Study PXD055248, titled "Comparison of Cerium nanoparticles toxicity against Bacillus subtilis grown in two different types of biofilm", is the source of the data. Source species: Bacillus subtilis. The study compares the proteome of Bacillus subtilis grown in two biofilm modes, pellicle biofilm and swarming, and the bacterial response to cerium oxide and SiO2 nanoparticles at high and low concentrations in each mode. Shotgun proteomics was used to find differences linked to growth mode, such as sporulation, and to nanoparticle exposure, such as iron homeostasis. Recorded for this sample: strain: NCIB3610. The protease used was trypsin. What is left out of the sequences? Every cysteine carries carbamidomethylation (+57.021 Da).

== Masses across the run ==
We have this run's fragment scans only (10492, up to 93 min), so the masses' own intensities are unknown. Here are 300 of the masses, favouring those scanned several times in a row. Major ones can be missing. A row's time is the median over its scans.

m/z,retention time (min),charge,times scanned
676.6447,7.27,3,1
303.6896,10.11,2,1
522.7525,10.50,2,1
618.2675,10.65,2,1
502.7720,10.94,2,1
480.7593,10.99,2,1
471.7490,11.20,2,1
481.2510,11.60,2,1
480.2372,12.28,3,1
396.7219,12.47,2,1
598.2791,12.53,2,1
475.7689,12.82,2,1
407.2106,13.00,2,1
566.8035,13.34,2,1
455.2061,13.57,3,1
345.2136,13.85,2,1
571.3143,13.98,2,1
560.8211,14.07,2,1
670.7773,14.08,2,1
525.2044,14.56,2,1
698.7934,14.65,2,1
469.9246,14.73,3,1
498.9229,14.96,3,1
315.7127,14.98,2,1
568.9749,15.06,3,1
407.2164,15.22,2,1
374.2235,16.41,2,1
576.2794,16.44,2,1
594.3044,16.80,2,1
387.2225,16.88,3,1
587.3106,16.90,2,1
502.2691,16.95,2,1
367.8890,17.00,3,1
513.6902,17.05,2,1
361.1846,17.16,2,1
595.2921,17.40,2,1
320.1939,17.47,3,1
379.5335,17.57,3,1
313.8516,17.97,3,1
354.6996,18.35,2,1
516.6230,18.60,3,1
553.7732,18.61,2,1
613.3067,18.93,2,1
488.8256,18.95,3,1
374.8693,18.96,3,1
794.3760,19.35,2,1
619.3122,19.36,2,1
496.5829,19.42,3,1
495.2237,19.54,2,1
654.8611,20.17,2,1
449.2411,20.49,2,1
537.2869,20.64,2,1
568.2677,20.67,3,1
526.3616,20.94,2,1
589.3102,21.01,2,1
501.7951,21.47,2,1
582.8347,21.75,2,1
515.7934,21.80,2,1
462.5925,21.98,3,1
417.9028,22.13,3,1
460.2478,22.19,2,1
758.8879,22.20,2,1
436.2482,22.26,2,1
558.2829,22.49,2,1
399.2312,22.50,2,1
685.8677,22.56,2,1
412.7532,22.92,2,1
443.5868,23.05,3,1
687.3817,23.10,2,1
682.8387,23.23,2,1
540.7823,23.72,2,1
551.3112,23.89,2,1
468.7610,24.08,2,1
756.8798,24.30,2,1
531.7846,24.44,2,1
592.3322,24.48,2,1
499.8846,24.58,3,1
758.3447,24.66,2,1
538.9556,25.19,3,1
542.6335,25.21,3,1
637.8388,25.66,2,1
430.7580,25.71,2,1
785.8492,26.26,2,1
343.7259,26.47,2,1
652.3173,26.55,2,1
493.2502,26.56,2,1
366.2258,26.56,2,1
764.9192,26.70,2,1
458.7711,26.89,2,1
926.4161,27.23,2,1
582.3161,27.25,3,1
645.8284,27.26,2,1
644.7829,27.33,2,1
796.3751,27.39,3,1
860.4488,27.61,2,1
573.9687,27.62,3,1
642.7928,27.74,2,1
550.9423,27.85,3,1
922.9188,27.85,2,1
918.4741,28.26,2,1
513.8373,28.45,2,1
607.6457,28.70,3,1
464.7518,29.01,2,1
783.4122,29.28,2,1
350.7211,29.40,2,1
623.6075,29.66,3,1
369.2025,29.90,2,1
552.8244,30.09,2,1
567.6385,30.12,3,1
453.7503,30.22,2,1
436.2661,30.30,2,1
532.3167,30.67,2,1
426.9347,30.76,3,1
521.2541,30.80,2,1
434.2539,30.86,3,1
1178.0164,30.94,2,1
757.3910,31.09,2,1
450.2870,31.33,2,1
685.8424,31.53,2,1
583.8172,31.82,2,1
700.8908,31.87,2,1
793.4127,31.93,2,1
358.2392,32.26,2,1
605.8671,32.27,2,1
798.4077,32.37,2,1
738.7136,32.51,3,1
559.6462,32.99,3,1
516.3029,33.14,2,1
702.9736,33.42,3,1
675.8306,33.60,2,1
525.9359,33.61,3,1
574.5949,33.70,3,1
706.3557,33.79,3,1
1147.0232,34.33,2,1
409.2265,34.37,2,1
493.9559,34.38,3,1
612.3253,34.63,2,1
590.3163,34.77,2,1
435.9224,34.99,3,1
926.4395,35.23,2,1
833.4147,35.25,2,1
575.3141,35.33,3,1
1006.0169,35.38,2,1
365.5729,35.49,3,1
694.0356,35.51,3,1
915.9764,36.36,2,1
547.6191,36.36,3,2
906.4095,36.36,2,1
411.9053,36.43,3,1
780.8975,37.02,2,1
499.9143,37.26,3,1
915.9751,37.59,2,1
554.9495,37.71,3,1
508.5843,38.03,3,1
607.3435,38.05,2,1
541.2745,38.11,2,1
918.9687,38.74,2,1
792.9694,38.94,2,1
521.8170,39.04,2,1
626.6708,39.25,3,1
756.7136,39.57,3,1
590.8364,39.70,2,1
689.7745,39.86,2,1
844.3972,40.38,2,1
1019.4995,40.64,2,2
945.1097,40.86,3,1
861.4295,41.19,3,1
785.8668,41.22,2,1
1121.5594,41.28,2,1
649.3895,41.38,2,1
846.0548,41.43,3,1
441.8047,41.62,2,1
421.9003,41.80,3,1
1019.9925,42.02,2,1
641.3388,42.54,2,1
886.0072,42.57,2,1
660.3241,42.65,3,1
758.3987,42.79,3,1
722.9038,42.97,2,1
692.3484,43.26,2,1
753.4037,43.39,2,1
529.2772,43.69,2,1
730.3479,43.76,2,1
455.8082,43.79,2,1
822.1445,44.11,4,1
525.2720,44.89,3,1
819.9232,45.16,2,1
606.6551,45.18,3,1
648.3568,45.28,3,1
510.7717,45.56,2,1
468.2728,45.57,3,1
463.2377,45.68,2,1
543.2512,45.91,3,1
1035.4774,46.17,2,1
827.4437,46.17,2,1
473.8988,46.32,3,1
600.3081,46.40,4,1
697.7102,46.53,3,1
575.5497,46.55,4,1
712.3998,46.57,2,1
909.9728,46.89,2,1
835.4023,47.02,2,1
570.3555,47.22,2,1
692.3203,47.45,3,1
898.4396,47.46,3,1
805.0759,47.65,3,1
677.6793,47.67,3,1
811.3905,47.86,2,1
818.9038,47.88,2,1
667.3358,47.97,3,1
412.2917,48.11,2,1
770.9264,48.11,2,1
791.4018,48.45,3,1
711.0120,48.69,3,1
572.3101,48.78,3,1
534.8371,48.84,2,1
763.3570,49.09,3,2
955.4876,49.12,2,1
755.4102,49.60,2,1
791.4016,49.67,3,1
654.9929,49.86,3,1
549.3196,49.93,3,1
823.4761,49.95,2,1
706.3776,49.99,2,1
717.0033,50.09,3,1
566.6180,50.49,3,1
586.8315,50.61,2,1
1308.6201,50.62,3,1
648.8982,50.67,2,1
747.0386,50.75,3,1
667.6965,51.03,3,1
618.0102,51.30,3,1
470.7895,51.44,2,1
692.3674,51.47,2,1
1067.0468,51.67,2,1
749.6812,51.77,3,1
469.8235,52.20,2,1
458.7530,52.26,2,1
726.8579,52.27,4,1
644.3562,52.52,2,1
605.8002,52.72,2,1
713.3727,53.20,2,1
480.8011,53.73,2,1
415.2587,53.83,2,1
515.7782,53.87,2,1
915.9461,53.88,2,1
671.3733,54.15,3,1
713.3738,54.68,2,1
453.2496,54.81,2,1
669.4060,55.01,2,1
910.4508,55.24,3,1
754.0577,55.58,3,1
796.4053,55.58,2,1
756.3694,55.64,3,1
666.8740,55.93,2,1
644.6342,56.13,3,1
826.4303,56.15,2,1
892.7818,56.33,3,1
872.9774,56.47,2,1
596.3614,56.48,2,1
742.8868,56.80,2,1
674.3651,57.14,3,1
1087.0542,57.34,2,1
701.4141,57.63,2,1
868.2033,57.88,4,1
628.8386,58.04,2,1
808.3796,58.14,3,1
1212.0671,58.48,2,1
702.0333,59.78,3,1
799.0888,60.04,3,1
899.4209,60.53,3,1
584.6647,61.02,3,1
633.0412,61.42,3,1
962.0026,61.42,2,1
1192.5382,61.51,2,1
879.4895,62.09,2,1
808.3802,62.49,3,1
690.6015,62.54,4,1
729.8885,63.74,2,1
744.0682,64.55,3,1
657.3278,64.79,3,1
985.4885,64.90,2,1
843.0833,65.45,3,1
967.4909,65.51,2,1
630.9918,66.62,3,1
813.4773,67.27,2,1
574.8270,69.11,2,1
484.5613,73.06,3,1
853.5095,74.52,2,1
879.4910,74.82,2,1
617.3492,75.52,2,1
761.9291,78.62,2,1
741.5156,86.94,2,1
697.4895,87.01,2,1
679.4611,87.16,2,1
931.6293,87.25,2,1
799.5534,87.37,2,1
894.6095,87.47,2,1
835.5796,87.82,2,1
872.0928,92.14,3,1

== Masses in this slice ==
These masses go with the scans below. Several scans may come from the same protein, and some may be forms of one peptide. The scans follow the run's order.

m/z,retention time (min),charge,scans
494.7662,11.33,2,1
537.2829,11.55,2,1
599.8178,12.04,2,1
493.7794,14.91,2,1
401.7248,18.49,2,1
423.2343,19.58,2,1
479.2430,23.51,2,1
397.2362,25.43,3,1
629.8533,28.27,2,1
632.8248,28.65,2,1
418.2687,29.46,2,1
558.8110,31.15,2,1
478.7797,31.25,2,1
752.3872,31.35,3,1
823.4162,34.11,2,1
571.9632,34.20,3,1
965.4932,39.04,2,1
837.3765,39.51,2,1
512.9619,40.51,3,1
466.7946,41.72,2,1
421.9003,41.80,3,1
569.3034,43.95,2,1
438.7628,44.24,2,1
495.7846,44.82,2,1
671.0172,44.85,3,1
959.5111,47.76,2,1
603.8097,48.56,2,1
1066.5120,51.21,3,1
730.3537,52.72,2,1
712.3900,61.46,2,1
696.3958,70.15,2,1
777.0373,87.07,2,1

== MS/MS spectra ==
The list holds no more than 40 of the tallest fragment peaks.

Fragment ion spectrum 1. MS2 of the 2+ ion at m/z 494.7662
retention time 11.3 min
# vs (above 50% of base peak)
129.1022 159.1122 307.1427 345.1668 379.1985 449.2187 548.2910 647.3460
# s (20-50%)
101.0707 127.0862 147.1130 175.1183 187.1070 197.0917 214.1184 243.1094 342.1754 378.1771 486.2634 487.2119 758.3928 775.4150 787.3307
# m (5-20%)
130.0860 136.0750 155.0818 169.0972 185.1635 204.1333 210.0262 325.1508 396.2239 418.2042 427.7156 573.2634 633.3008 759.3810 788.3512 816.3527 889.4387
Proposed peptide: VNQVVAACK
Chance of being right: 99%
Matched peaks: 101.0707 (imm(Q)) | 129.1022 (y_1-H2O) | 130.0860 (y_1-NH3) | 147.1130 (y_1) | 197.0917 (b_2-NH3) | 214.1184 (b_2) | 243.1094 (internal NQ) | 307.1427 (y_2) | 325.1508 (b_3-NH3) | 342.1754 (b_3) | 378.1771 (y_3) | 449.2187 (y_4) | 548.2910 (y_5) | 647.3460 (y_6) | 758.3928 (y_7-NH3) | 775.4150 (y_7) | 889.4387 (y_8)

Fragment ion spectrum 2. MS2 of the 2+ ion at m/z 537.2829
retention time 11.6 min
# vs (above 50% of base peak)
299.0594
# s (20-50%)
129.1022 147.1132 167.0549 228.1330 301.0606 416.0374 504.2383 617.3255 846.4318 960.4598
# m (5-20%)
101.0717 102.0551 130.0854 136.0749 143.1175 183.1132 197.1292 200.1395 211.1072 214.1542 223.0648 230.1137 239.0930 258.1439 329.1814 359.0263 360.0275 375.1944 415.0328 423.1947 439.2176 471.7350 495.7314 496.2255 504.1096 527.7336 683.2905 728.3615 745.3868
Proposed peptide: INTQIENNK
Chance of being right: 99%
Matched peaks: 101.0717 (imm(Q)) | 102.0551 (imm(E)) | 129.1022 (y_1-H2O) | 130.0854 (y_1-NH3) | 147.1132 (y_1) | 200.1395 (a_2) | 211.1072 (b_2-NH3) | 228.1330 (b_2) | 329.1814 (b_3) | 375.1944 (y_3) | 471.7350 (y_8-H2O^2) | 504.2383 (y_4) | 617.3255 (y_5) | 728.3615 (y_6-NH3) | 745.3868 (y_6) | 846.4318 (y_7) | 960.4598 (y_8)

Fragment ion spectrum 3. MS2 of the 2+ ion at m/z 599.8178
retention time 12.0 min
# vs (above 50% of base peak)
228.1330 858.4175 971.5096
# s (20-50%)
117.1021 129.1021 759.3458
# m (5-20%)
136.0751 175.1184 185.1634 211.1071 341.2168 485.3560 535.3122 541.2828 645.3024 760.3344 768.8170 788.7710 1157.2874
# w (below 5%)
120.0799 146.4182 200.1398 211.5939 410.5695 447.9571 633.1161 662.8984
Proposed peptide: VQIVNNNNGAR
Chance of being right: 99%
Matched peaks: 175.1184 (y_1) | 200.1398 (a_2) | 211.1071 (b_2-NH3) | 228.1330 (b_2) | 341.2168 (b_3) | 645.3024 (y_6) | 759.3458 (y_7) | 858.4175 (y_8)

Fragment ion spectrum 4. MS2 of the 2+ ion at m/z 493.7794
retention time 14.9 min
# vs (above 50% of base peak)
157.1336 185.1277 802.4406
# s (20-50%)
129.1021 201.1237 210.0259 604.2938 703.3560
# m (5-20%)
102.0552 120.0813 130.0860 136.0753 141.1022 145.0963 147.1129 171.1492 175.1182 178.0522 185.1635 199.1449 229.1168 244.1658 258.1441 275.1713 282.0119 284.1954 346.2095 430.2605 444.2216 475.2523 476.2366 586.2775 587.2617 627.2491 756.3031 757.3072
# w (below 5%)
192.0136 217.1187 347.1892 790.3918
Proposed peptide: AIVVQ[+0.9840]EAQK
Chance of being right: 85%
Close rivals: AIVVQEAQ[+0.9840]K (confidence 5%)
Matched peaks for the first candidate: 102.0552 (imm(E)) | 129.1021 (y_1-H2O) | 130.0860 (y_1-NH3) | 147.1129 (y_1) | 157.1336 (a_2) | 171.1492 (internal VV-CO) | 185.1277 (b_2) | 199.1449 (internal VV) | 201.1237 (internal VQ[+0.9840]-CO) | 229.1168 (internal VQ[+0.9840]) | 258.1441 (y_2-NH3) | 275.1713 (y_2) | 284.1954 (b_3) | 346.2095 (y_3) | 475.2523 (y_4) | 586.2775 (y_5-H2O) | 587.2617 (y_5-NH3) | 604.2938 (y_5) | 703.3560 (y_6) | 802.4406 (y_7)

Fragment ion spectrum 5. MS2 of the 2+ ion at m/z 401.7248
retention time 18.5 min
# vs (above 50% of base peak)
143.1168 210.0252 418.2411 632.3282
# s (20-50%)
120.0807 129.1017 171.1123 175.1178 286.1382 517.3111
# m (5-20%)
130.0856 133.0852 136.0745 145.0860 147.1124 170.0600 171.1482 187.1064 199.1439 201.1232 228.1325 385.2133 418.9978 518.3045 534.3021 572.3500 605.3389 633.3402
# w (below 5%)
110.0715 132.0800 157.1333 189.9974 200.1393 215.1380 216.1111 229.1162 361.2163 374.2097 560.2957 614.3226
Proposed peptide: GLDVGSVR
Chance of being right: 98%
Matched peaks: 143.1168 (a_2) | 171.1123 (b_2) | 175.1178 (y_1) | 187.1064 (internal SV) | 201.1232 (internal LD-CO) | 229.1162 (internal LD) | 286.1382 (b_3) | 361.2163 (y_3) | 385.2133 (b_4) | 418.2411 (y_4) | 517.3111 (y_5) | 614.3226 (y_6-H2O) | 632.3282 (y_6)

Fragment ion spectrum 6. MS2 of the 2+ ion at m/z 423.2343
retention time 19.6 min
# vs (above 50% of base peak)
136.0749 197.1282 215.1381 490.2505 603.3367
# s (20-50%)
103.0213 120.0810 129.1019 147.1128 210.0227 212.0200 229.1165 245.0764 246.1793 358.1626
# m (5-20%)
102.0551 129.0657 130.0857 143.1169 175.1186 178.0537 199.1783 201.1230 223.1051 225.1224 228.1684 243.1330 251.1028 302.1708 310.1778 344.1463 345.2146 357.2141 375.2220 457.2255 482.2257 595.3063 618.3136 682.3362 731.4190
Proposed peptide: EIIDEVK
Chance of being right: 95%
Matched peaks: 102.0551 (a_1) | 129.1019 (y_1-H2O) | 130.0857 (y_1-NH3) | 147.1128 (y_1) | 201.1230 (internal ID-CO) | 215.1381 (a_2) | 225.1224 (b_2-H2O) | 228.1684 (y_2-H2O) | 229.1165 (internal ID) | 243.1330 (b_2) | 245.0764 (internal DE) | 246.1793 (y_2) | 302.1708 (y_5^2) | 344.1463 (internal DEV) | 357.2141 (y_3-H2O) | 358.1626 (internal IDE) | 375.2220 (y_3) | 457.2255 (internal IDEV) | 490.2505 (y_4) | 603.3367 (y_5)

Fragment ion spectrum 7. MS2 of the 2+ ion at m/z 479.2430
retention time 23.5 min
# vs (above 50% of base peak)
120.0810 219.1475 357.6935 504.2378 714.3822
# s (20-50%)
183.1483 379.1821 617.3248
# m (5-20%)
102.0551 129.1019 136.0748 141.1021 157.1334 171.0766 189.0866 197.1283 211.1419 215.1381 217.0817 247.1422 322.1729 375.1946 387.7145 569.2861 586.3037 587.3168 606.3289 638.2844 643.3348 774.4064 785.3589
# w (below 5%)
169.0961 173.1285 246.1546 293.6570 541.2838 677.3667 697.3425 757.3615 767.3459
Proposed peptide: unassigned

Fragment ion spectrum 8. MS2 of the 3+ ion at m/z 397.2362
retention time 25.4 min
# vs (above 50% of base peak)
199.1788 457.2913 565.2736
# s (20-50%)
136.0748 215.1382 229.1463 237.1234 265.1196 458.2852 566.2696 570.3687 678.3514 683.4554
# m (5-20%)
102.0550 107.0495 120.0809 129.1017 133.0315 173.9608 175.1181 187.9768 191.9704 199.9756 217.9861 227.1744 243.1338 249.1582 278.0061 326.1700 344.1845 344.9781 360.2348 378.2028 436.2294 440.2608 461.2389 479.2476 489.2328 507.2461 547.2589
Proposed peptide: LETYIIPGKR
Chance of being right: 99%
Matched peaks: 102.0550 (imm(E)) | 136.0748 (imm(Y)) | 175.1181 (y_1) | 199.1788 (internal II-CO) | 215.1382 (a_2) | 227.1744 (internal II) | 229.1463 (y_4^2) | 237.1234 (internal TY-CO) | 243.1338 (b_2) | 265.1196 (internal TY) | 326.1700 (b_3-H2O) | 344.1845 (b_3) | 360.2348 (y_3) | 378.2028 (internal TYI) | 440.2608 (y_4-NH3) | 457.2913 (y_4) | 479.2476 (a_4) | 489.2328 (b_4-H2O) | 507.2461 (b_4) | 570.3687 (y_5) | 683.4554 (y_6)

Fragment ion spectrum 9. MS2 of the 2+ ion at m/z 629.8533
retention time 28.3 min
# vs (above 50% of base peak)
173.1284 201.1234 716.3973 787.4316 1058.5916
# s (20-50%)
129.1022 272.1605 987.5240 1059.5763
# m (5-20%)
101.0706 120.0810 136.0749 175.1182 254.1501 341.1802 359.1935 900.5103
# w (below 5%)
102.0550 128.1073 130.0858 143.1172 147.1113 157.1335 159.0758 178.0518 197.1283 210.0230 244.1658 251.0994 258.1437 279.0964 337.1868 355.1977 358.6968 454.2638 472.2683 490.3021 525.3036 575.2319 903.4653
Proposed peptide: TVASLAPETTIR
Chance of being right: 99%
Matched peaks: 102.0550 (imm(E)) | 159.0758 (internal AS) | 173.1284 (a_2) | 175.1182 (y_1) | 201.1234 (b_2) | 244.1658 (a_3) | 254.1501 (b_3-H2O) | 258.1437 (internal VAS) | 272.1605 (b_3) | 341.1802 (b_4-H2O) | 358.6968 (y_6^2) | 359.1935 (b_4) | 454.2638 (b_5-H2O) | 472.2683 (b_5) | 490.3021 (y_4) | 525.3036 (b_6-H2O) | 716.3973 (y_6) | 787.4316 (y_7) | 900.5103 (y_8) | 1058.5916 (y_10)

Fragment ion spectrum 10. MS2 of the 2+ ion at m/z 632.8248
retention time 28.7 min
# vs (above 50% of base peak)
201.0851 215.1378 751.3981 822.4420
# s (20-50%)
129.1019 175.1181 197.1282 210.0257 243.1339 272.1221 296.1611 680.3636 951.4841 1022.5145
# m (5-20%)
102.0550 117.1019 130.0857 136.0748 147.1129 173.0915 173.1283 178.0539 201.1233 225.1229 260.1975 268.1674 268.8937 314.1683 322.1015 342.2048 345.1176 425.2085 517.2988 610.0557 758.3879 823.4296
Proposed peptide: ELAEAAYEQLK
Chance of being right: 99%
Matched peaks: 102.0550 (a_1) | 129.1019 (y_1-H2O) | 130.0857 (y_1-NH3) | 136.0748 (imm(Y)) | 147.1129 (y_1) | 173.0915 (internal AE-CO) | 201.0851 (internal AE) | 215.1378 (a_2) | 225.1229 (b_2-H2O) | 243.1339 (b_2) | 260.1975 (y_2) | 272.1221 (internal AEA) | 296.1611 (b_3-H2O) | 314.1683 (b_3) | 425.2085 (b_4-H2O) | 517.2988 (y_4) | 680.3636 (y_5) | 751.3981 (y_6) | 822.4420 (y_7) | 951.4841 (y_8) | 1022.5145 (y_9)

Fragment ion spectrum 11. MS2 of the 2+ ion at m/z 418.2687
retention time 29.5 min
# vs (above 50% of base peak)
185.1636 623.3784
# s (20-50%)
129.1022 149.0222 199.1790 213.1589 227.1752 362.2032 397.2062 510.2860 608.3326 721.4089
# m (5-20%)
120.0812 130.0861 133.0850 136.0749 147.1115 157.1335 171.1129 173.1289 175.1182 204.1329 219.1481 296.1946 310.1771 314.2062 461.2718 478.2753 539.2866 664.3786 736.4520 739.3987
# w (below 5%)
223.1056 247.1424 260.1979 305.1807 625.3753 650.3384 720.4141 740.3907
Proposed peptide: VIIISYK
Chance of being right: 99%
Matched peaks: 129.1022 (y_1-H2O) | 130.0861 (y_1-NH3) | 136.0749 (imm(Y)) | 147.1115 (y_1) | 185.1636 (a_2) | 199.1790 (internal II-CO) | 213.1589 (b_2) | 227.1752 (internal II) | 296.1946 (internal IIS-H2O) | 310.1771 (y_2) | 314.2062 (internal IIS) | 397.2062 (y_3) | 510.2860 (y_4) | 623.3784 (y_5) | 736.4520 (y_6)

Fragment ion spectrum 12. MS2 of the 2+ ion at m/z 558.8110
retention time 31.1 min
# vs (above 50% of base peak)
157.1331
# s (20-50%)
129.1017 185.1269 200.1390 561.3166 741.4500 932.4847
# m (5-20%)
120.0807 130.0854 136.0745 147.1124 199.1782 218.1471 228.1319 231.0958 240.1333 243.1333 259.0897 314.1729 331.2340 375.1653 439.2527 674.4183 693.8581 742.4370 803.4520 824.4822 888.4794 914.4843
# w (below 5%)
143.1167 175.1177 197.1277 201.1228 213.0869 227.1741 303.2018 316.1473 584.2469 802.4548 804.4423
Proposed peptide: AIEEITEIAK
Chance of being right: 99%
Matched peaks: 129.1017 (y_1-H2O) | 130.0854 (y_1-NH3) | 147.1124 (y_1) | 157.1331 (a_2) | 185.1269 (b_2) | 200.1390 (y_2-H2O) | 201.1228 (y_2-NH3) | 213.0869 (internal TE-H2O) | 218.1471 (y_2) | 231.0958 (internal TE) | 243.1333 (internal IE) | 259.0897 (internal EE) | 314.1729 (b_3) | 331.2340 (y_3) | 561.3166 (y_5) | 674.4183 (y_6) | 803.4520 (y_7) | 914.4843 (y_8-H2O) | 932.4847 (y_8)

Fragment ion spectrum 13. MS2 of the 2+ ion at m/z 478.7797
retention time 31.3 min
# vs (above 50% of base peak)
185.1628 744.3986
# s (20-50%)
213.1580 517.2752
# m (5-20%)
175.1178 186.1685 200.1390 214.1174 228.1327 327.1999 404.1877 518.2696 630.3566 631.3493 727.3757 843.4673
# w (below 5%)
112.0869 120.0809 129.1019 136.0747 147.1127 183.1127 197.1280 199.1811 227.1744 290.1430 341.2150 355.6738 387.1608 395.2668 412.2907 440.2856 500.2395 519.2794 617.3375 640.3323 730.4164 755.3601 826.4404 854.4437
Proposed peptide: LVNILNDR
Chance of being right: 99%
Matched peaks: 112.0869 (imm(R-NH3)) | 175.1178 (y_1) | 185.1628 (a_2) | 186.1685 (a_2 isotope) | 199.1811 (internal IL-CO) | 200.1390 (internal NI-CO) | 213.1580 (b_2) | 214.1174 (internal VN) | 227.1744 (internal IL) | 228.1327 (internal NI) | 290.1430 (y_2) | 327.1999 (b_3) | 341.2150 (internal NIL) | 387.1608 (y_3-NH3) | 404.1877 (y_3) | 412.2907 (a_4) | 440.2856 (b_4) | 500.2395 (y_4-NH3) | 517.2752 (y_4) | 630.3566 (y_5) | 727.3757 (y_6-NH3) | 744.3986 (y_6) | 826.4404 (y_7-NH3) | 843.4673 (y_7)

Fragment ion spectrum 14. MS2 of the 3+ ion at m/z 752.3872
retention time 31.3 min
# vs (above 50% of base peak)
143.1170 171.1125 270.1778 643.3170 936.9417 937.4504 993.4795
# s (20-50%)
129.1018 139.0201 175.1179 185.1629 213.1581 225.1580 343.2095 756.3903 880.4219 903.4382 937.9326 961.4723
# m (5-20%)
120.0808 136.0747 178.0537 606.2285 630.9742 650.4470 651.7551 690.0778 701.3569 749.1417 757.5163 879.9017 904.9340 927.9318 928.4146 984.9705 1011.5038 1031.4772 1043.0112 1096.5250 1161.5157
Proposed peptide: VAVLNDQNKIEQM[+15.9949]LGNEPAR
Chance of being right: 99%
Matched peaks: 143.1170 (a_2) | 171.1125 (b_2) | 175.1179 (y_1) | 185.1629 (internal VL-CO) | 213.1581 (internal VL) | 270.1778 (b_3) | 343.2095 (y_3) | 643.3170 (y_6) | 701.3569 (y_12^2) | 756.3903 (y_7) | 903.4382 (y_8) | 927.9318 (y_16-H2O^2) | 928.4146 (y_16-NH3^2) | 936.9417 (y_16^2) | 937.4504 (y_16^2 isotope) | 984.9705 (y_17-NH3^2) | 993.4795 (y_17^2) | 1031.4772 (y_9) | 1043.0112 (y_18^2) | 1096.5250 (y_10-CH4SO)

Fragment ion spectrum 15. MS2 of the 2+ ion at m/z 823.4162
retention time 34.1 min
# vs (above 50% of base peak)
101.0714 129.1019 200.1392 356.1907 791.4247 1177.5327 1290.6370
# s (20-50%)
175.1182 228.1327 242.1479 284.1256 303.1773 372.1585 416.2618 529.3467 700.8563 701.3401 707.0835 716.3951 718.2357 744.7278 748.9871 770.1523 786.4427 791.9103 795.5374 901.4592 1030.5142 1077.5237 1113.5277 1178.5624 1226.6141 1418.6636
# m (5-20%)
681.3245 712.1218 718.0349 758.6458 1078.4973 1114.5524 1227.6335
Proposed peptide: NLQIM[+15.9949]EDEQLIQR
Chance of being right: 99%
Matched peaks: 101.0714 (imm(Q)) | 175.1182 (y_1) | 200.1392 (a_2) | 228.1327 (b_2) | 242.1479 (internal LQ) | 303.1773 (y_2) | 356.1907 (b_3) | 416.2618 (y_3) | 529.3467 (y_4) | 700.8563 (y_11-H2O^2) | 701.3401 (y_11-NH3^2) | 786.4427 (y_6) | 901.4592 (y_7) | 1030.5142 (y_8) | 1177.5327 (y_9) | 1290.6370 (y_10)

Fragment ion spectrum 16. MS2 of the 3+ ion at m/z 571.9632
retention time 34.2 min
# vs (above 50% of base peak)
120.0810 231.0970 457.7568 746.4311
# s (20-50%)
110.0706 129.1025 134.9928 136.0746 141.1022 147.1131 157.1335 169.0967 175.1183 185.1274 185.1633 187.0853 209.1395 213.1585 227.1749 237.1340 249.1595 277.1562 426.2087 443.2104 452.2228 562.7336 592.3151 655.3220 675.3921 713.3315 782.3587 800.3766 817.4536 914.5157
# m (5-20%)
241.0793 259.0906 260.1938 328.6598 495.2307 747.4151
Proposed peptide: HVNTFGGSPAACALALK
Chance of being right: 99%
Matched peaks: 110.0706 (imm(H)) | 120.0810 (imm(F)) | 129.1025 (y_1-H2O) | 141.1022 (internal PA-CO) | 147.1131 (y_1) | 157.1335 (internal AL-CO) | 169.0967 (internal PA) | 185.1274 (internal AL) | 209.1395 (a_2) | 237.1340 (b_2) | 260.1938 (y_2) | 328.6598 (b_6^2) | 452.2228 (b_4) | 457.7568 (y_9^2) | 675.3921 (y_6) | 713.3315 (b_7) | 746.4311 (y_7) | 782.3587 (b_8-H2O) | 800.3766 (b_8) | 817.4536 (y_8) | 914.5157 (y_9)

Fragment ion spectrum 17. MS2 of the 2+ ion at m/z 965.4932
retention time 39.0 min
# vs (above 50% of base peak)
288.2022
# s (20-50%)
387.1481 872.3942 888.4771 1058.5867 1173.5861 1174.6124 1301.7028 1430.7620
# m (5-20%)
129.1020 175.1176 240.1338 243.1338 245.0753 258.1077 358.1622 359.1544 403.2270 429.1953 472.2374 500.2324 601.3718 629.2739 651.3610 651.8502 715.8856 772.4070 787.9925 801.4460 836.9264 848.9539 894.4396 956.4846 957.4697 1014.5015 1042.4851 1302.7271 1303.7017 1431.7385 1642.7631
Proposed peptide: AADELEKDGISAEVVDLR
Chance of being right: 99%
Matched peaks: 175.1176 (y_1) | 243.1338 (internal EL) | 245.0753 (internal DE) | 258.1077 (b_3) | 288.2022 (y_2) | 359.1544 (a_4) | 387.1481 (b_4) | 403.2270 (y_3) | 429.1953 (internal ADEL) | 472.2374 (a_5) | 500.2324 (b_5) | 601.3718 (y_5) | 629.2739 (b_6) | 651.3610 (y_12^2) | 715.8856 (y_13^2) | 772.4070 (y_14^2) | 801.4460 (y_7) | 836.9264 (y_15^2) | 872.3942 (b_8) | 888.4771 (y_8) | 894.4396 (y_16^2) | 956.4846 (precursor-H2O^2) | 1014.5015 (a_10) | 1042.4851 (b_10) | 1058.5867 (y_10) | 1173.5861 (y_11) | 1301.7028 (y_12) | 1430.7620 (y_13) | 1642.7631 (b_16)

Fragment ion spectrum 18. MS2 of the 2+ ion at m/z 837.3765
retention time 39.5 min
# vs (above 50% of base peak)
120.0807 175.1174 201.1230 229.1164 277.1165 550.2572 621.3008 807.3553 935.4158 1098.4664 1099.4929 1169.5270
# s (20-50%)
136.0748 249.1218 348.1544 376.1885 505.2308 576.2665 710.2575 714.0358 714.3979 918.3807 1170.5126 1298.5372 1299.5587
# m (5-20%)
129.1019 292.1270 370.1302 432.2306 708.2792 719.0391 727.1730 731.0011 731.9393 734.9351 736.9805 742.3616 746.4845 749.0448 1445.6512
Proposed peptide: DIFEAYQGEAPYDR
Chance of being right: 99%
Matched peaks: 120.0807 (imm(F)) | 136.0748 (imm(Y)) | 175.1174 (y_1) | 201.1230 (a_2) | 229.1164 (b_2) | 249.1218 (internal FE-CO) | 277.1165 (internal FE) | 292.1270 (internal YQ) | 348.1544 (internal FEA) | 376.1885 (b_3) | 505.2308 (b_4) | 550.2572 (y_4) | 576.2665 (b_5) | 621.3008 (y_5) | 807.3553 (y_7) | 918.3807 (y_8-NH3) | 935.4158 (y_8) | 1098.4664 (y_9) | 1169.5270 (y_10) | 1445.6512 (y_12)

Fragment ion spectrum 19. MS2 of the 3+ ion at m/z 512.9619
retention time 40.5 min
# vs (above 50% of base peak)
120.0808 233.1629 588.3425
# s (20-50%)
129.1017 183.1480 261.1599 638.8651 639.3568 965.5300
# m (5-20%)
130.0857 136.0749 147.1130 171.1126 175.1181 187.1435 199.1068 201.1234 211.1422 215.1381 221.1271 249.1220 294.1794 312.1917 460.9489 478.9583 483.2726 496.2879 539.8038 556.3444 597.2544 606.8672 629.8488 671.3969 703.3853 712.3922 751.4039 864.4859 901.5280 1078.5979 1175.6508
Proposed peptide: LFTPITIKDM[+15.9949]TLK
Chance of being right: 99%
Matched peaks: 120.0808 (imm(F)) | 129.1017 (y_1-H2O) | 130.0857 (y_1-NH3) | 147.1130 (y_1) | 171.1126 (internal TP-CO) | 183.1480 (internal PI-CO) | 187.1435 (internal IT-CO) | 199.1068 (internal TP) | 211.1422 (internal PI) | 215.1381 (internal IT) | 221.1271 (internal FT-CO) | 233.1629 (a_2) | 249.1220 (internal FT) | 261.1599 (b_2) | 294.1794 (internal TPI-H2O) | 312.1917 (internal TPI) | 483.2726 (y_8^2) | 539.8038 (y_9^2) | 556.3444 (y_10-CH4SO^2) | 588.3425 (y_10^2) | 606.8672 (y_11-CH4SO^2) | 629.8488 (y_11-H2O^2) | 638.8651 (y_11^2) | 639.3568 (b_11^2) | 703.3853 (y_12-H2O^2) | 712.3922 (y_12^2) | 751.4039 (y_6) | 864.4859 (y_7) | 965.5300 (y_8) | 1078.5979 (y_9) | 1175.6508 (y_10)

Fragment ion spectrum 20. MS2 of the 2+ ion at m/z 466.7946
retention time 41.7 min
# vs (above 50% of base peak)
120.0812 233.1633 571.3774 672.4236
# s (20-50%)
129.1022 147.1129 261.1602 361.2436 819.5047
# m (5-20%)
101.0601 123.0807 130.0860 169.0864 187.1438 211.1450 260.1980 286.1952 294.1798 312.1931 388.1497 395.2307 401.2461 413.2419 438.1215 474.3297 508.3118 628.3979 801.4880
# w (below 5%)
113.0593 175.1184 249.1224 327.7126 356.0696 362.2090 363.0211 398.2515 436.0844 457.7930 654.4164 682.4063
Relative to scan 19, this peptide measures about 604.29 Da lighter. Recurring here: scan 19's b_2 and y_1. Moved by the same mass, divided by the ion's charge: scan 19's y_7 to 260.1980 (y_2 here), y_8 to 361.2436 (y_3 here), y_10^2 to 286.1952 (y_5^2 here).
Proposed peptide: LFTPITIK
Chance of being right: 99%
Matched peaks: 120.0812 (imm(F)) | 129.1022 (y_1-H2O) | 130.0860 (y_1-NH3) | 147.1129 (y_1) | 211.1450 (internal PI) | 233.1633 (a_2) | 249.1224 (internal FT) | 260.1980 (y_2) | 261.1602 (b_2) | 286.1952 (y_5^2) | 294.1798 (internal TPI-H2O) | 312.1931 (internal TPI) | 327.7126 (y_6-H2O^2) | 361.2436 (y_3) | 362.2090 (b_3) | 401.2461 (y_7-H2O^2) | 413.2419 (internal TPIT) | 457.7930 (precursor-H2O^2) | 474.3297 (y_4) | 571.3774 (y_5) | 654.4164 (y_6-H2O) | 672.4236 (y_6) | 801.4880 (y_7-H2O) | 819.5047 (y_7)

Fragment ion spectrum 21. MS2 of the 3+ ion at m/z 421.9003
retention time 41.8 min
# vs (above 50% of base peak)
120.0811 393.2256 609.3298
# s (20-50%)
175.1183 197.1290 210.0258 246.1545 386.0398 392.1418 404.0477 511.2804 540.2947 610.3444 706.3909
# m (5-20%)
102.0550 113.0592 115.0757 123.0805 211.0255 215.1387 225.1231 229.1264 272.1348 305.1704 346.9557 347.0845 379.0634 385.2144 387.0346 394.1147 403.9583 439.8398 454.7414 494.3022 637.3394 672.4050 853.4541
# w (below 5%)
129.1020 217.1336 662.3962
Proposed peptide: ELLRDPFFAR
Chance of being right: 99%
Matched peaks: 102.0550 (a_1) | 120.0811 (imm(F)) | 175.1183 (y_1) | 215.1387 (a_2) | 225.1231 (b_2-H2O) | 229.1264 (y_2-NH3) | 246.1545 (y_2) | 272.1348 (internal RD) | 305.1704 (b_5-H2O^2) | 393.2256 (y_3) | 454.7414 (y_7^2) | 494.3022 (b_4-H2O) | 511.2804 (y_8^2) | 540.2947 (y_4) | 609.3298 (b_5-H2O) | 637.3394 (y_5) | 706.3909 (b_6-H2O) | 853.4541 (b_7-H2O)

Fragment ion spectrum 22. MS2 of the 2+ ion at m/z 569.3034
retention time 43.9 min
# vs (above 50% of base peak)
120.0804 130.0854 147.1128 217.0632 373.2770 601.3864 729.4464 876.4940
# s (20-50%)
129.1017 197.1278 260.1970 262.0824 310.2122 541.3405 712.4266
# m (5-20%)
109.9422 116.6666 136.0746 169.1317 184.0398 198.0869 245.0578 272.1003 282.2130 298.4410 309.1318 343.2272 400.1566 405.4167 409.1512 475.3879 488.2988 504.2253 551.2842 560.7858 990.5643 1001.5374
Proposed peptide: M[+15.9949]NFQLDLIK
Chance of being right: 99%
Matched peaks: 120.0804 (imm(F)) | 129.1017 (y_1-H2O) | 130.0854 (y_1-NH3) | 147.1128 (y_1) | 198.0869 (b_2-CH4SO) | 245.0578 (b_2-NH3) | 260.1970 (y_2) | 262.0824 (b_2) | 373.2770 (y_3) | 409.1512 (b_3) | 488.2988 (y_4) | 560.7858 (precursor-NH3^2) | 601.3864 (y_5) | 712.4266 (y_6-NH3) | 729.4464 (y_6) | 990.5643 (y_8)

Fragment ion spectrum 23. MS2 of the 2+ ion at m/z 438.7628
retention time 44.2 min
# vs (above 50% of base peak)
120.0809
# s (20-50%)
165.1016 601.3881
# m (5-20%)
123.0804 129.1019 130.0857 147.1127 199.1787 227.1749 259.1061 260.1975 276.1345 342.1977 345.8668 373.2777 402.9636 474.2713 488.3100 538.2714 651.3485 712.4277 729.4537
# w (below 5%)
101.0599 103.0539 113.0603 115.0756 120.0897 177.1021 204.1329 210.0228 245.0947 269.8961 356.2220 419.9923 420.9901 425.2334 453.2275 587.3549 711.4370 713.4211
Against scan 22, this peptide measures about 261.08 Da lighter. Recurring here: scan 22's y_1, y_2, y_3, y_4, y_5 and y_6.
Proposed peptide: FQLDLIK
Chance of being right: 99%
Matched peaks: 120.0809 (imm(F)) | 129.1019 (y_1-H2O) | 130.0857 (y_1-NH3) | 147.1127 (y_1) | 199.1787 (internal LI-CO) | 227.1749 (internal LI) | 259.1061 (b_2-NH3) | 260.1975 (y_2) | 276.1345 (b_2) | 356.2220 (y_6-H2O^2) | 373.2777 (y_3) | 488.3100 (y_4) | 601.3881 (y_5) | 711.4370 (y_6-H2O) | 712.4277 (y_6-NH3) | 729.4537 (y_6)

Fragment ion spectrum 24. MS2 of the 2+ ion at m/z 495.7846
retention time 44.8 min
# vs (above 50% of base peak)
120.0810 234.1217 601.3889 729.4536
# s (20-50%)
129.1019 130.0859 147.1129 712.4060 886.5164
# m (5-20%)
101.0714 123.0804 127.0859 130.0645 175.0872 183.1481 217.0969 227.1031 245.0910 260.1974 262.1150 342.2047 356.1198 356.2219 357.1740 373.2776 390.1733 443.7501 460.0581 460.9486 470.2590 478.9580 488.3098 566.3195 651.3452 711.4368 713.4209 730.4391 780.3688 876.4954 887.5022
Relative to scan 23, this peptide measures about 114.04 Da heavier. Recurring here: scan 23's y_1, y_2, y_3, y_4, y_5 and y_6. Shifted by that mass: that scan's b_2 to 390.1733 (b_3 here).
Proposed peptide: NFQLDLIK
Chance of being right: 99%
Matched peaks: 101.0714 (imm(Q)) | 120.0810 (imm(F)) | 129.1019 (y_1-H2O) | 130.0859 (y_1-NH3) | 147.1129 (y_1) | 234.1217 (a_2) | 245.0910 (b_2-NH3) | 260.1974 (y_2) | 262.1150 (b_2) | 356.2219 (y_6-H2O^2) | 357.1740 (internal QLD) | 373.2776 (y_3) | 390.1733 (b_3) | 470.2590 (internal QLDL) | 488.3098 (y_4) | 601.3889 (y_5) | 711.4368 (y_6-H2O) | 729.4536 (y_6)

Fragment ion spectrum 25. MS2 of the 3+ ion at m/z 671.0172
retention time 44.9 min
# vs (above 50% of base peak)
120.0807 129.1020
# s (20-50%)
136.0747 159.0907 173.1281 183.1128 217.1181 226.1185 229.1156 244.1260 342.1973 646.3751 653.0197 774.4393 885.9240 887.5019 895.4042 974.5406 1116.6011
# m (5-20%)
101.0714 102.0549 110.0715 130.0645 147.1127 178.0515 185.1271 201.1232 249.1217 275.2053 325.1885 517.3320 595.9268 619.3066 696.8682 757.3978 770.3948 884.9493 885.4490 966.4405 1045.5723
Proposed peptide: DKVEFFEAASLQELEKK
Chance of being right: 99%
Matched peaks: 101.0714 (imm(Q)) | 102.0549 (imm(E)) | 120.0807 (imm(F)) | 129.1020 (y_1-H2O) | 147.1127 (y_1) | 173.1281 (internal SL-CO) | 183.1128 (internal SL-H2O) | 201.1232 (internal SL) | 226.1185 (b_2-H2O) | 229.1156 (internal VE) | 244.1260 (b_2) | 275.2053 (y_2) | 325.1885 (b_3-H2O) | 517.3320 (y_4) | 619.3066 (b_5) | 646.3751 (y_5) | 696.8682 (y_12^2) | 757.3978 (y_6-NH3) | 770.3948 (y_13^2) | 774.4393 (y_6) | 887.5019 (y_7) | 895.4042 (b_7) | 966.4405 (b_8) | 974.5406 (y_8) | 1045.5723 (y_9) | 1116.6011 (y_10)

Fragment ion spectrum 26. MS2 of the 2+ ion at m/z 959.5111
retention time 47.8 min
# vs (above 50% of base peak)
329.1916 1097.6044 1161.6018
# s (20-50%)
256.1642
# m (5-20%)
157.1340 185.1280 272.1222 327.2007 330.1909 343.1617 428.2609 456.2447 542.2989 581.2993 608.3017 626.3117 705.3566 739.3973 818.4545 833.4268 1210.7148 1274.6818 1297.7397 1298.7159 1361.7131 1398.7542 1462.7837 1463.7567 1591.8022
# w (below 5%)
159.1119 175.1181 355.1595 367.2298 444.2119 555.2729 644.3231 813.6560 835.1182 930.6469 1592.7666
Proposed peptide: AIAAETSLPVM[+15.9949]LYNVPGR
Chance of being right: 99%
Matched peaks: 157.1340 (a_2) | 175.1181 (y_1) | 185.1280 (b_2) | 256.1642 (b_3) | 272.1222 (internal AAE) | 327.2007 (b_4) | 329.1916 (y_3) | 428.2609 (y_4) | 456.2447 (b_5) | 542.2989 (y_5) | 581.2993 (y_10^2) | 626.3117 (b_7-H2O) | 644.3231 (b_7) | 705.3566 (y_6) | 739.3973 (b_8-H2O) | 818.4545 (y_7) | 1097.6044 (y_10-CH4SO) | 1161.6018 (y_10) | 1274.6818 (y_11) | 1361.7131 (y_12) | 1462.7837 (y_13) | 1591.8022 (y_14)

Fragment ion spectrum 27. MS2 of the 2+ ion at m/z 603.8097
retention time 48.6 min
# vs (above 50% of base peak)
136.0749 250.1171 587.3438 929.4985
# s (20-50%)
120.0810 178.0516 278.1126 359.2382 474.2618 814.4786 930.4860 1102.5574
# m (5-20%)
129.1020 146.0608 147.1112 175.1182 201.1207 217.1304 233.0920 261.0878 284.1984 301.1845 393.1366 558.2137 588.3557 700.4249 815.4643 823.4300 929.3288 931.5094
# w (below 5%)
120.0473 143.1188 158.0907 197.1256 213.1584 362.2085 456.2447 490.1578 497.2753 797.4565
Proposed peptide: NYDNILDALR
Chance of being right: 99%
Matched peaks: 136.0749 (imm(Y)) | 158.0907 (y_1-NH3) | 175.1182 (y_1) | 250.1171 (a_2) | 261.0878 (b_2-NH3) | 278.1126 (b_2) | 359.2382 (y_3) | 393.1366 (b_3) | 456.2447 (y_8-H2O^2) | 474.2618 (y_4) | 490.1578 (b_4-NH3) | 587.3438 (y_5) | 700.4249 (y_6) | 797.4565 (y_7-NH3) | 814.4786 (y_7) | 929.4985 (y_8)

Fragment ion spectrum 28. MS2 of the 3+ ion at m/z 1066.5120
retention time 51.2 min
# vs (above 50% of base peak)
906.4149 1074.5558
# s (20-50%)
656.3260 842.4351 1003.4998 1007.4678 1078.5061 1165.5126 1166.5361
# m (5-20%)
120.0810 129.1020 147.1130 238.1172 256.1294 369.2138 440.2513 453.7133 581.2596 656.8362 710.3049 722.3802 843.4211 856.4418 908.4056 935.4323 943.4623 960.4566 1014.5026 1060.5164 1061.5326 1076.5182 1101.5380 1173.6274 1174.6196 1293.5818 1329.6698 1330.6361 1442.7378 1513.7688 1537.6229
Proposed peptide: KAELEGDIFAPSAIAFDEQSATPVEM[+15.9949]SAEK
Chance of being right: 90%
Matched peaks: 120.0810 (imm(F)) | 129.1020 (y_1-H2O) | 147.1130 (y_1) | 238.1172 (internal APS-H2O) | 256.1294 (internal APS) | 369.2138 (internal PSAI) | 440.2513 (internal PSAIA) | 453.7133 (y_8^2) | 581.2596 (y_5) | 656.3260 (b_13-H2O^2) | 656.8362 (b_13-NH3^2) | 710.3049 (y_6) | 856.4418 (b_8) | 906.4149 (y_8) | 1003.4998 (b_9) | 1007.4678 (y_9) | 1014.5026 (y_10-CH4SO) | 1060.5164 (b_20^2) | 1074.5558 (b_10) | 1078.5061 (y_10) | 1101.5380 (y_11-CH4SO) | 1293.5818 (y_12) | 1329.6698 (b_13) | 1442.7378 (b_14) | 1513.7688 (b_15)

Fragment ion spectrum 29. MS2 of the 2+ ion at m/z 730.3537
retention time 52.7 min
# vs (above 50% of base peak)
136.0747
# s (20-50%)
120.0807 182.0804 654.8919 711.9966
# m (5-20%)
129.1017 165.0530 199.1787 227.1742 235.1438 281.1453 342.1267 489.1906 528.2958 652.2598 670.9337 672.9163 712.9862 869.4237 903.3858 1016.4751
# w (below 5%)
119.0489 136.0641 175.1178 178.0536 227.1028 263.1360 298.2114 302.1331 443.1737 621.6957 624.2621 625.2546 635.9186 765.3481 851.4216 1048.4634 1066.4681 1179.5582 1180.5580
Proposed peptide: IIAETPEDFYVY
Chance of being right: 99%
Matched peaks: 120.0807 (imm(F)) | 136.0747 (imm(Y)) | 182.0804 (y_1) | 199.1787 (a_2) | 227.1028 (internal PE) | 227.1742 (b_2) | 263.1360 (y_2-H2O) | 281.1453 (y_2) | 298.2114 (b_3) | 302.1331 (internal AET) | 342.1267 (internal PED) | 443.1737 (internal TPED) | 528.2958 (b_5) | 652.2598 (internal PEDFY) | 851.4216 (b_8-H2O) | 869.4237 (b_8) | 1016.4751 (b_9) | 1179.5582 (b_10) | 1180.5580 (b_10 isotope)

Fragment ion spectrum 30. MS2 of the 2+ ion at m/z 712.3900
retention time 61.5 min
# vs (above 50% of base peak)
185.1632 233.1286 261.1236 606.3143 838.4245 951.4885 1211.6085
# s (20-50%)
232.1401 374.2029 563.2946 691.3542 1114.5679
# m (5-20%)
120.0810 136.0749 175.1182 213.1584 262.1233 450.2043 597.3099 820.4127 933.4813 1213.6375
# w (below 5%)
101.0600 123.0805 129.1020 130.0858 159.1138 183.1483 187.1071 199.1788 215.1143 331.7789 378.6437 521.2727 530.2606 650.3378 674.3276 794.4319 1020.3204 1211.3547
Proposed peptide: VLPYLFQLW[+31.9898]GR
Chance of being right: 90%
Matched peaks: 120.0810 (imm(F)) | 136.0749 (imm(Y)) | 175.1182 (y_1) | 185.1632 (a_2) | 213.1584 (b_2) | 215.1143 (y_2-NH3) | 232.1401 (y_2) | 233.1286 (internal PY-CO) | 261.1236 (internal PY) | 450.2043 (y_3) | 521.2727 (internal PYLF) | 563.2946 (y_4) | 606.3143 (y_9^2) | 674.3276 (y_5-NH3) | 691.3542 (y_5) | 838.4245 (y_6) | 951.4885 (y_7) | 1114.5679 (y_8) | 1211.6085 (y_9)

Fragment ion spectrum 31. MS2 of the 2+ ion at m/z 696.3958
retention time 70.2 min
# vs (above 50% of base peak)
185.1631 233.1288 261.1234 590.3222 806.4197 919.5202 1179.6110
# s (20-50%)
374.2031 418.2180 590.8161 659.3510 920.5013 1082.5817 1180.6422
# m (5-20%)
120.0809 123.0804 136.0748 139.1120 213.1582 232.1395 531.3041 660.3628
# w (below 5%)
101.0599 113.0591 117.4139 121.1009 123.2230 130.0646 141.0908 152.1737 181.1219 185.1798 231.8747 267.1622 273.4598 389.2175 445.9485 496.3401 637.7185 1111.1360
Against scan 30, this peptide measures about 31.99 Da lighter. Shared peaks include scan 30's b_2 and y_2. Shifted by that mass: that scan's y_3 to 418.2180, y_4 to 531.3041, y_5 to 659.3510, y_6 to 806.4197, y_7 to 919.5202.
Proposed peptide: VLPYLFQLWGR
Chance of being right: 99%
Matched peaks: 120.0809 (imm(F)) | 136.0748 (imm(Y)) | 185.1631 (a_2) | 213.1582 (b_2) | 232.1395 (y_2) | 233.1288 (internal PY-CO) | 261.1234 (internal PY) | 374.2031 (internal LPY) | 389.2175 (internal LFQ) | 418.2180 (y_3) | 531.3041 (y_4) | 590.3222 (y_9^2) | 659.3510 (y_5) | 806.4197 (y_6) | 919.5202 (y_7) | 1082.5817 (y_8) | 1179.6110 (y_9)

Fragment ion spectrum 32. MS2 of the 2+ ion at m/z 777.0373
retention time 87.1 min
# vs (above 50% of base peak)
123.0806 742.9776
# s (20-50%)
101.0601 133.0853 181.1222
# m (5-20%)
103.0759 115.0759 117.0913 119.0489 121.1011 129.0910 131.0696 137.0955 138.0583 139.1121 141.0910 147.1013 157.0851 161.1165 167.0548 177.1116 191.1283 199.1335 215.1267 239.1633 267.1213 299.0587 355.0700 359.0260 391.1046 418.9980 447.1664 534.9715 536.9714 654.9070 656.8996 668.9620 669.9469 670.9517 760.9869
Proposed peptide: unassigned

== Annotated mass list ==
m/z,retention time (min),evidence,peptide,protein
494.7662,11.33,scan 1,VNQVVAACK,yhxA
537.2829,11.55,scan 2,INTQIENNK,yrzA
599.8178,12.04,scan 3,VQIVNNNNGAR,panD
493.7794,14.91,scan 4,AIVVQ[+0.9840]EAQK (site uncertain),pdhB
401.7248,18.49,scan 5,GLDVGSVR,dapA
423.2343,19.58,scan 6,EIIDEVK,namA
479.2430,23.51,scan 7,unknown,-
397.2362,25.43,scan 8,LETYIIPGKR,panD
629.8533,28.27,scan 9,TVASLAPETTIR,dapA
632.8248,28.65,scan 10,ELAEAAYEQLK,yhxA
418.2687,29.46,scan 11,VIIISYK,panD
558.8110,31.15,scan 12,AIEEITEIAK,spoVR
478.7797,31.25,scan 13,LVNILNDR,hrcA
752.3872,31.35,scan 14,VAVLNDQNKIEQM[+15.9949]LGNEPAR,panD
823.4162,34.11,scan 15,NLQIM[+15.9949]EDEQLIQR,yhxA
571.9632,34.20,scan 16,HVNTFGGSPAACALALK,yhxA
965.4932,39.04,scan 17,AADELEKDGISAEVVDLR,pdhB
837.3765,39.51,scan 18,DIFEAYQGEAPYDR,yhxA
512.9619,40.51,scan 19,LFTPITIKDM[+15.9949]TLK,namA
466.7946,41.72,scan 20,LFTPITIK,namA
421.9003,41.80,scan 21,ELLRDPFFAR,namA
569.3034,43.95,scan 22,M[+15.9949]NFQLDLIK,yrzA
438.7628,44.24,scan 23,FQLDLIK,yrzA
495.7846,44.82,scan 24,NFQLDLIK,yrzA
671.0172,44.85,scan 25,DKVEFFEAASLQELEKK,yrzA
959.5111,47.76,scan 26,AIAAETSLPVM[+15.9949]LYNVPGR,dapA
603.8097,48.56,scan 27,NYDNILDALR,hrcA
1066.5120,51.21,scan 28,KAELEGDIFAPSAIAFDEQSATPVEM[+15.9949]SAEK,namA
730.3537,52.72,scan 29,IIAETPEDFYVY,dapA
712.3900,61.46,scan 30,VLPYLFQLW[+31.9898]GR,spoVR
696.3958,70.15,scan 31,VLPYLFQLWGR,spoVR
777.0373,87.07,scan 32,unknown,-

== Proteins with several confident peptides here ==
- Scans 1, 10, 15, 16 and 18: 5 peptides of Uncharacterized aminotransferase YhxA (yhxA, P33189). These scans cover residues 72-82, 300-313, 316-345 and 395-403 of its 450 residues.
- Scans 2, 22, 23, 24 and 25: 5 peptides of Uncharacterized protein YrzA (yrzA, O32030). These scans cover residues 1-35 of its 67 residues.
- Scans 3, 8, 11 and 14: 4 peptides of Aspartate 1-decarboxylase (panD, P52999). These scans cover residues 44-64, 85-91 and 105-124 of its 127 residues.
- Scans 4 and 17: 2 peptides of Pyruvate dehydrogenase E1 component subunit beta (pdhB, P21882). These scans cover residues 220-237 and 257-265 of its 325 residues.
- Scans 5, 9, 26 and 29: 4 peptides of 4-hydroxy-tetrahydrodipicolinate synthase (dapA, Q04796). These scans cover residues 122-151, 175-186 and 262-269 of its 290 residues.
- Scans 6, 19, 20, 21 and 28: 5 peptides of NADPH dehydrogenase (namA, P54550). These scans cover residues 5-17, 109-138, 199-205 and 309-318 of its 338 residues.
- Scans 12, 30 and 31: 2 peptides of Stage V sporulation protein R (spoVR, P37875). These scans cover residues 12-21 and 431-441 of its 468 residues.
- Scans 13 and 27: 2 peptides of Heat-inducible transcription repressor HrcA (hrcA, P25499). These scans cover residues 177-184 and 211-220 of its 343 residues.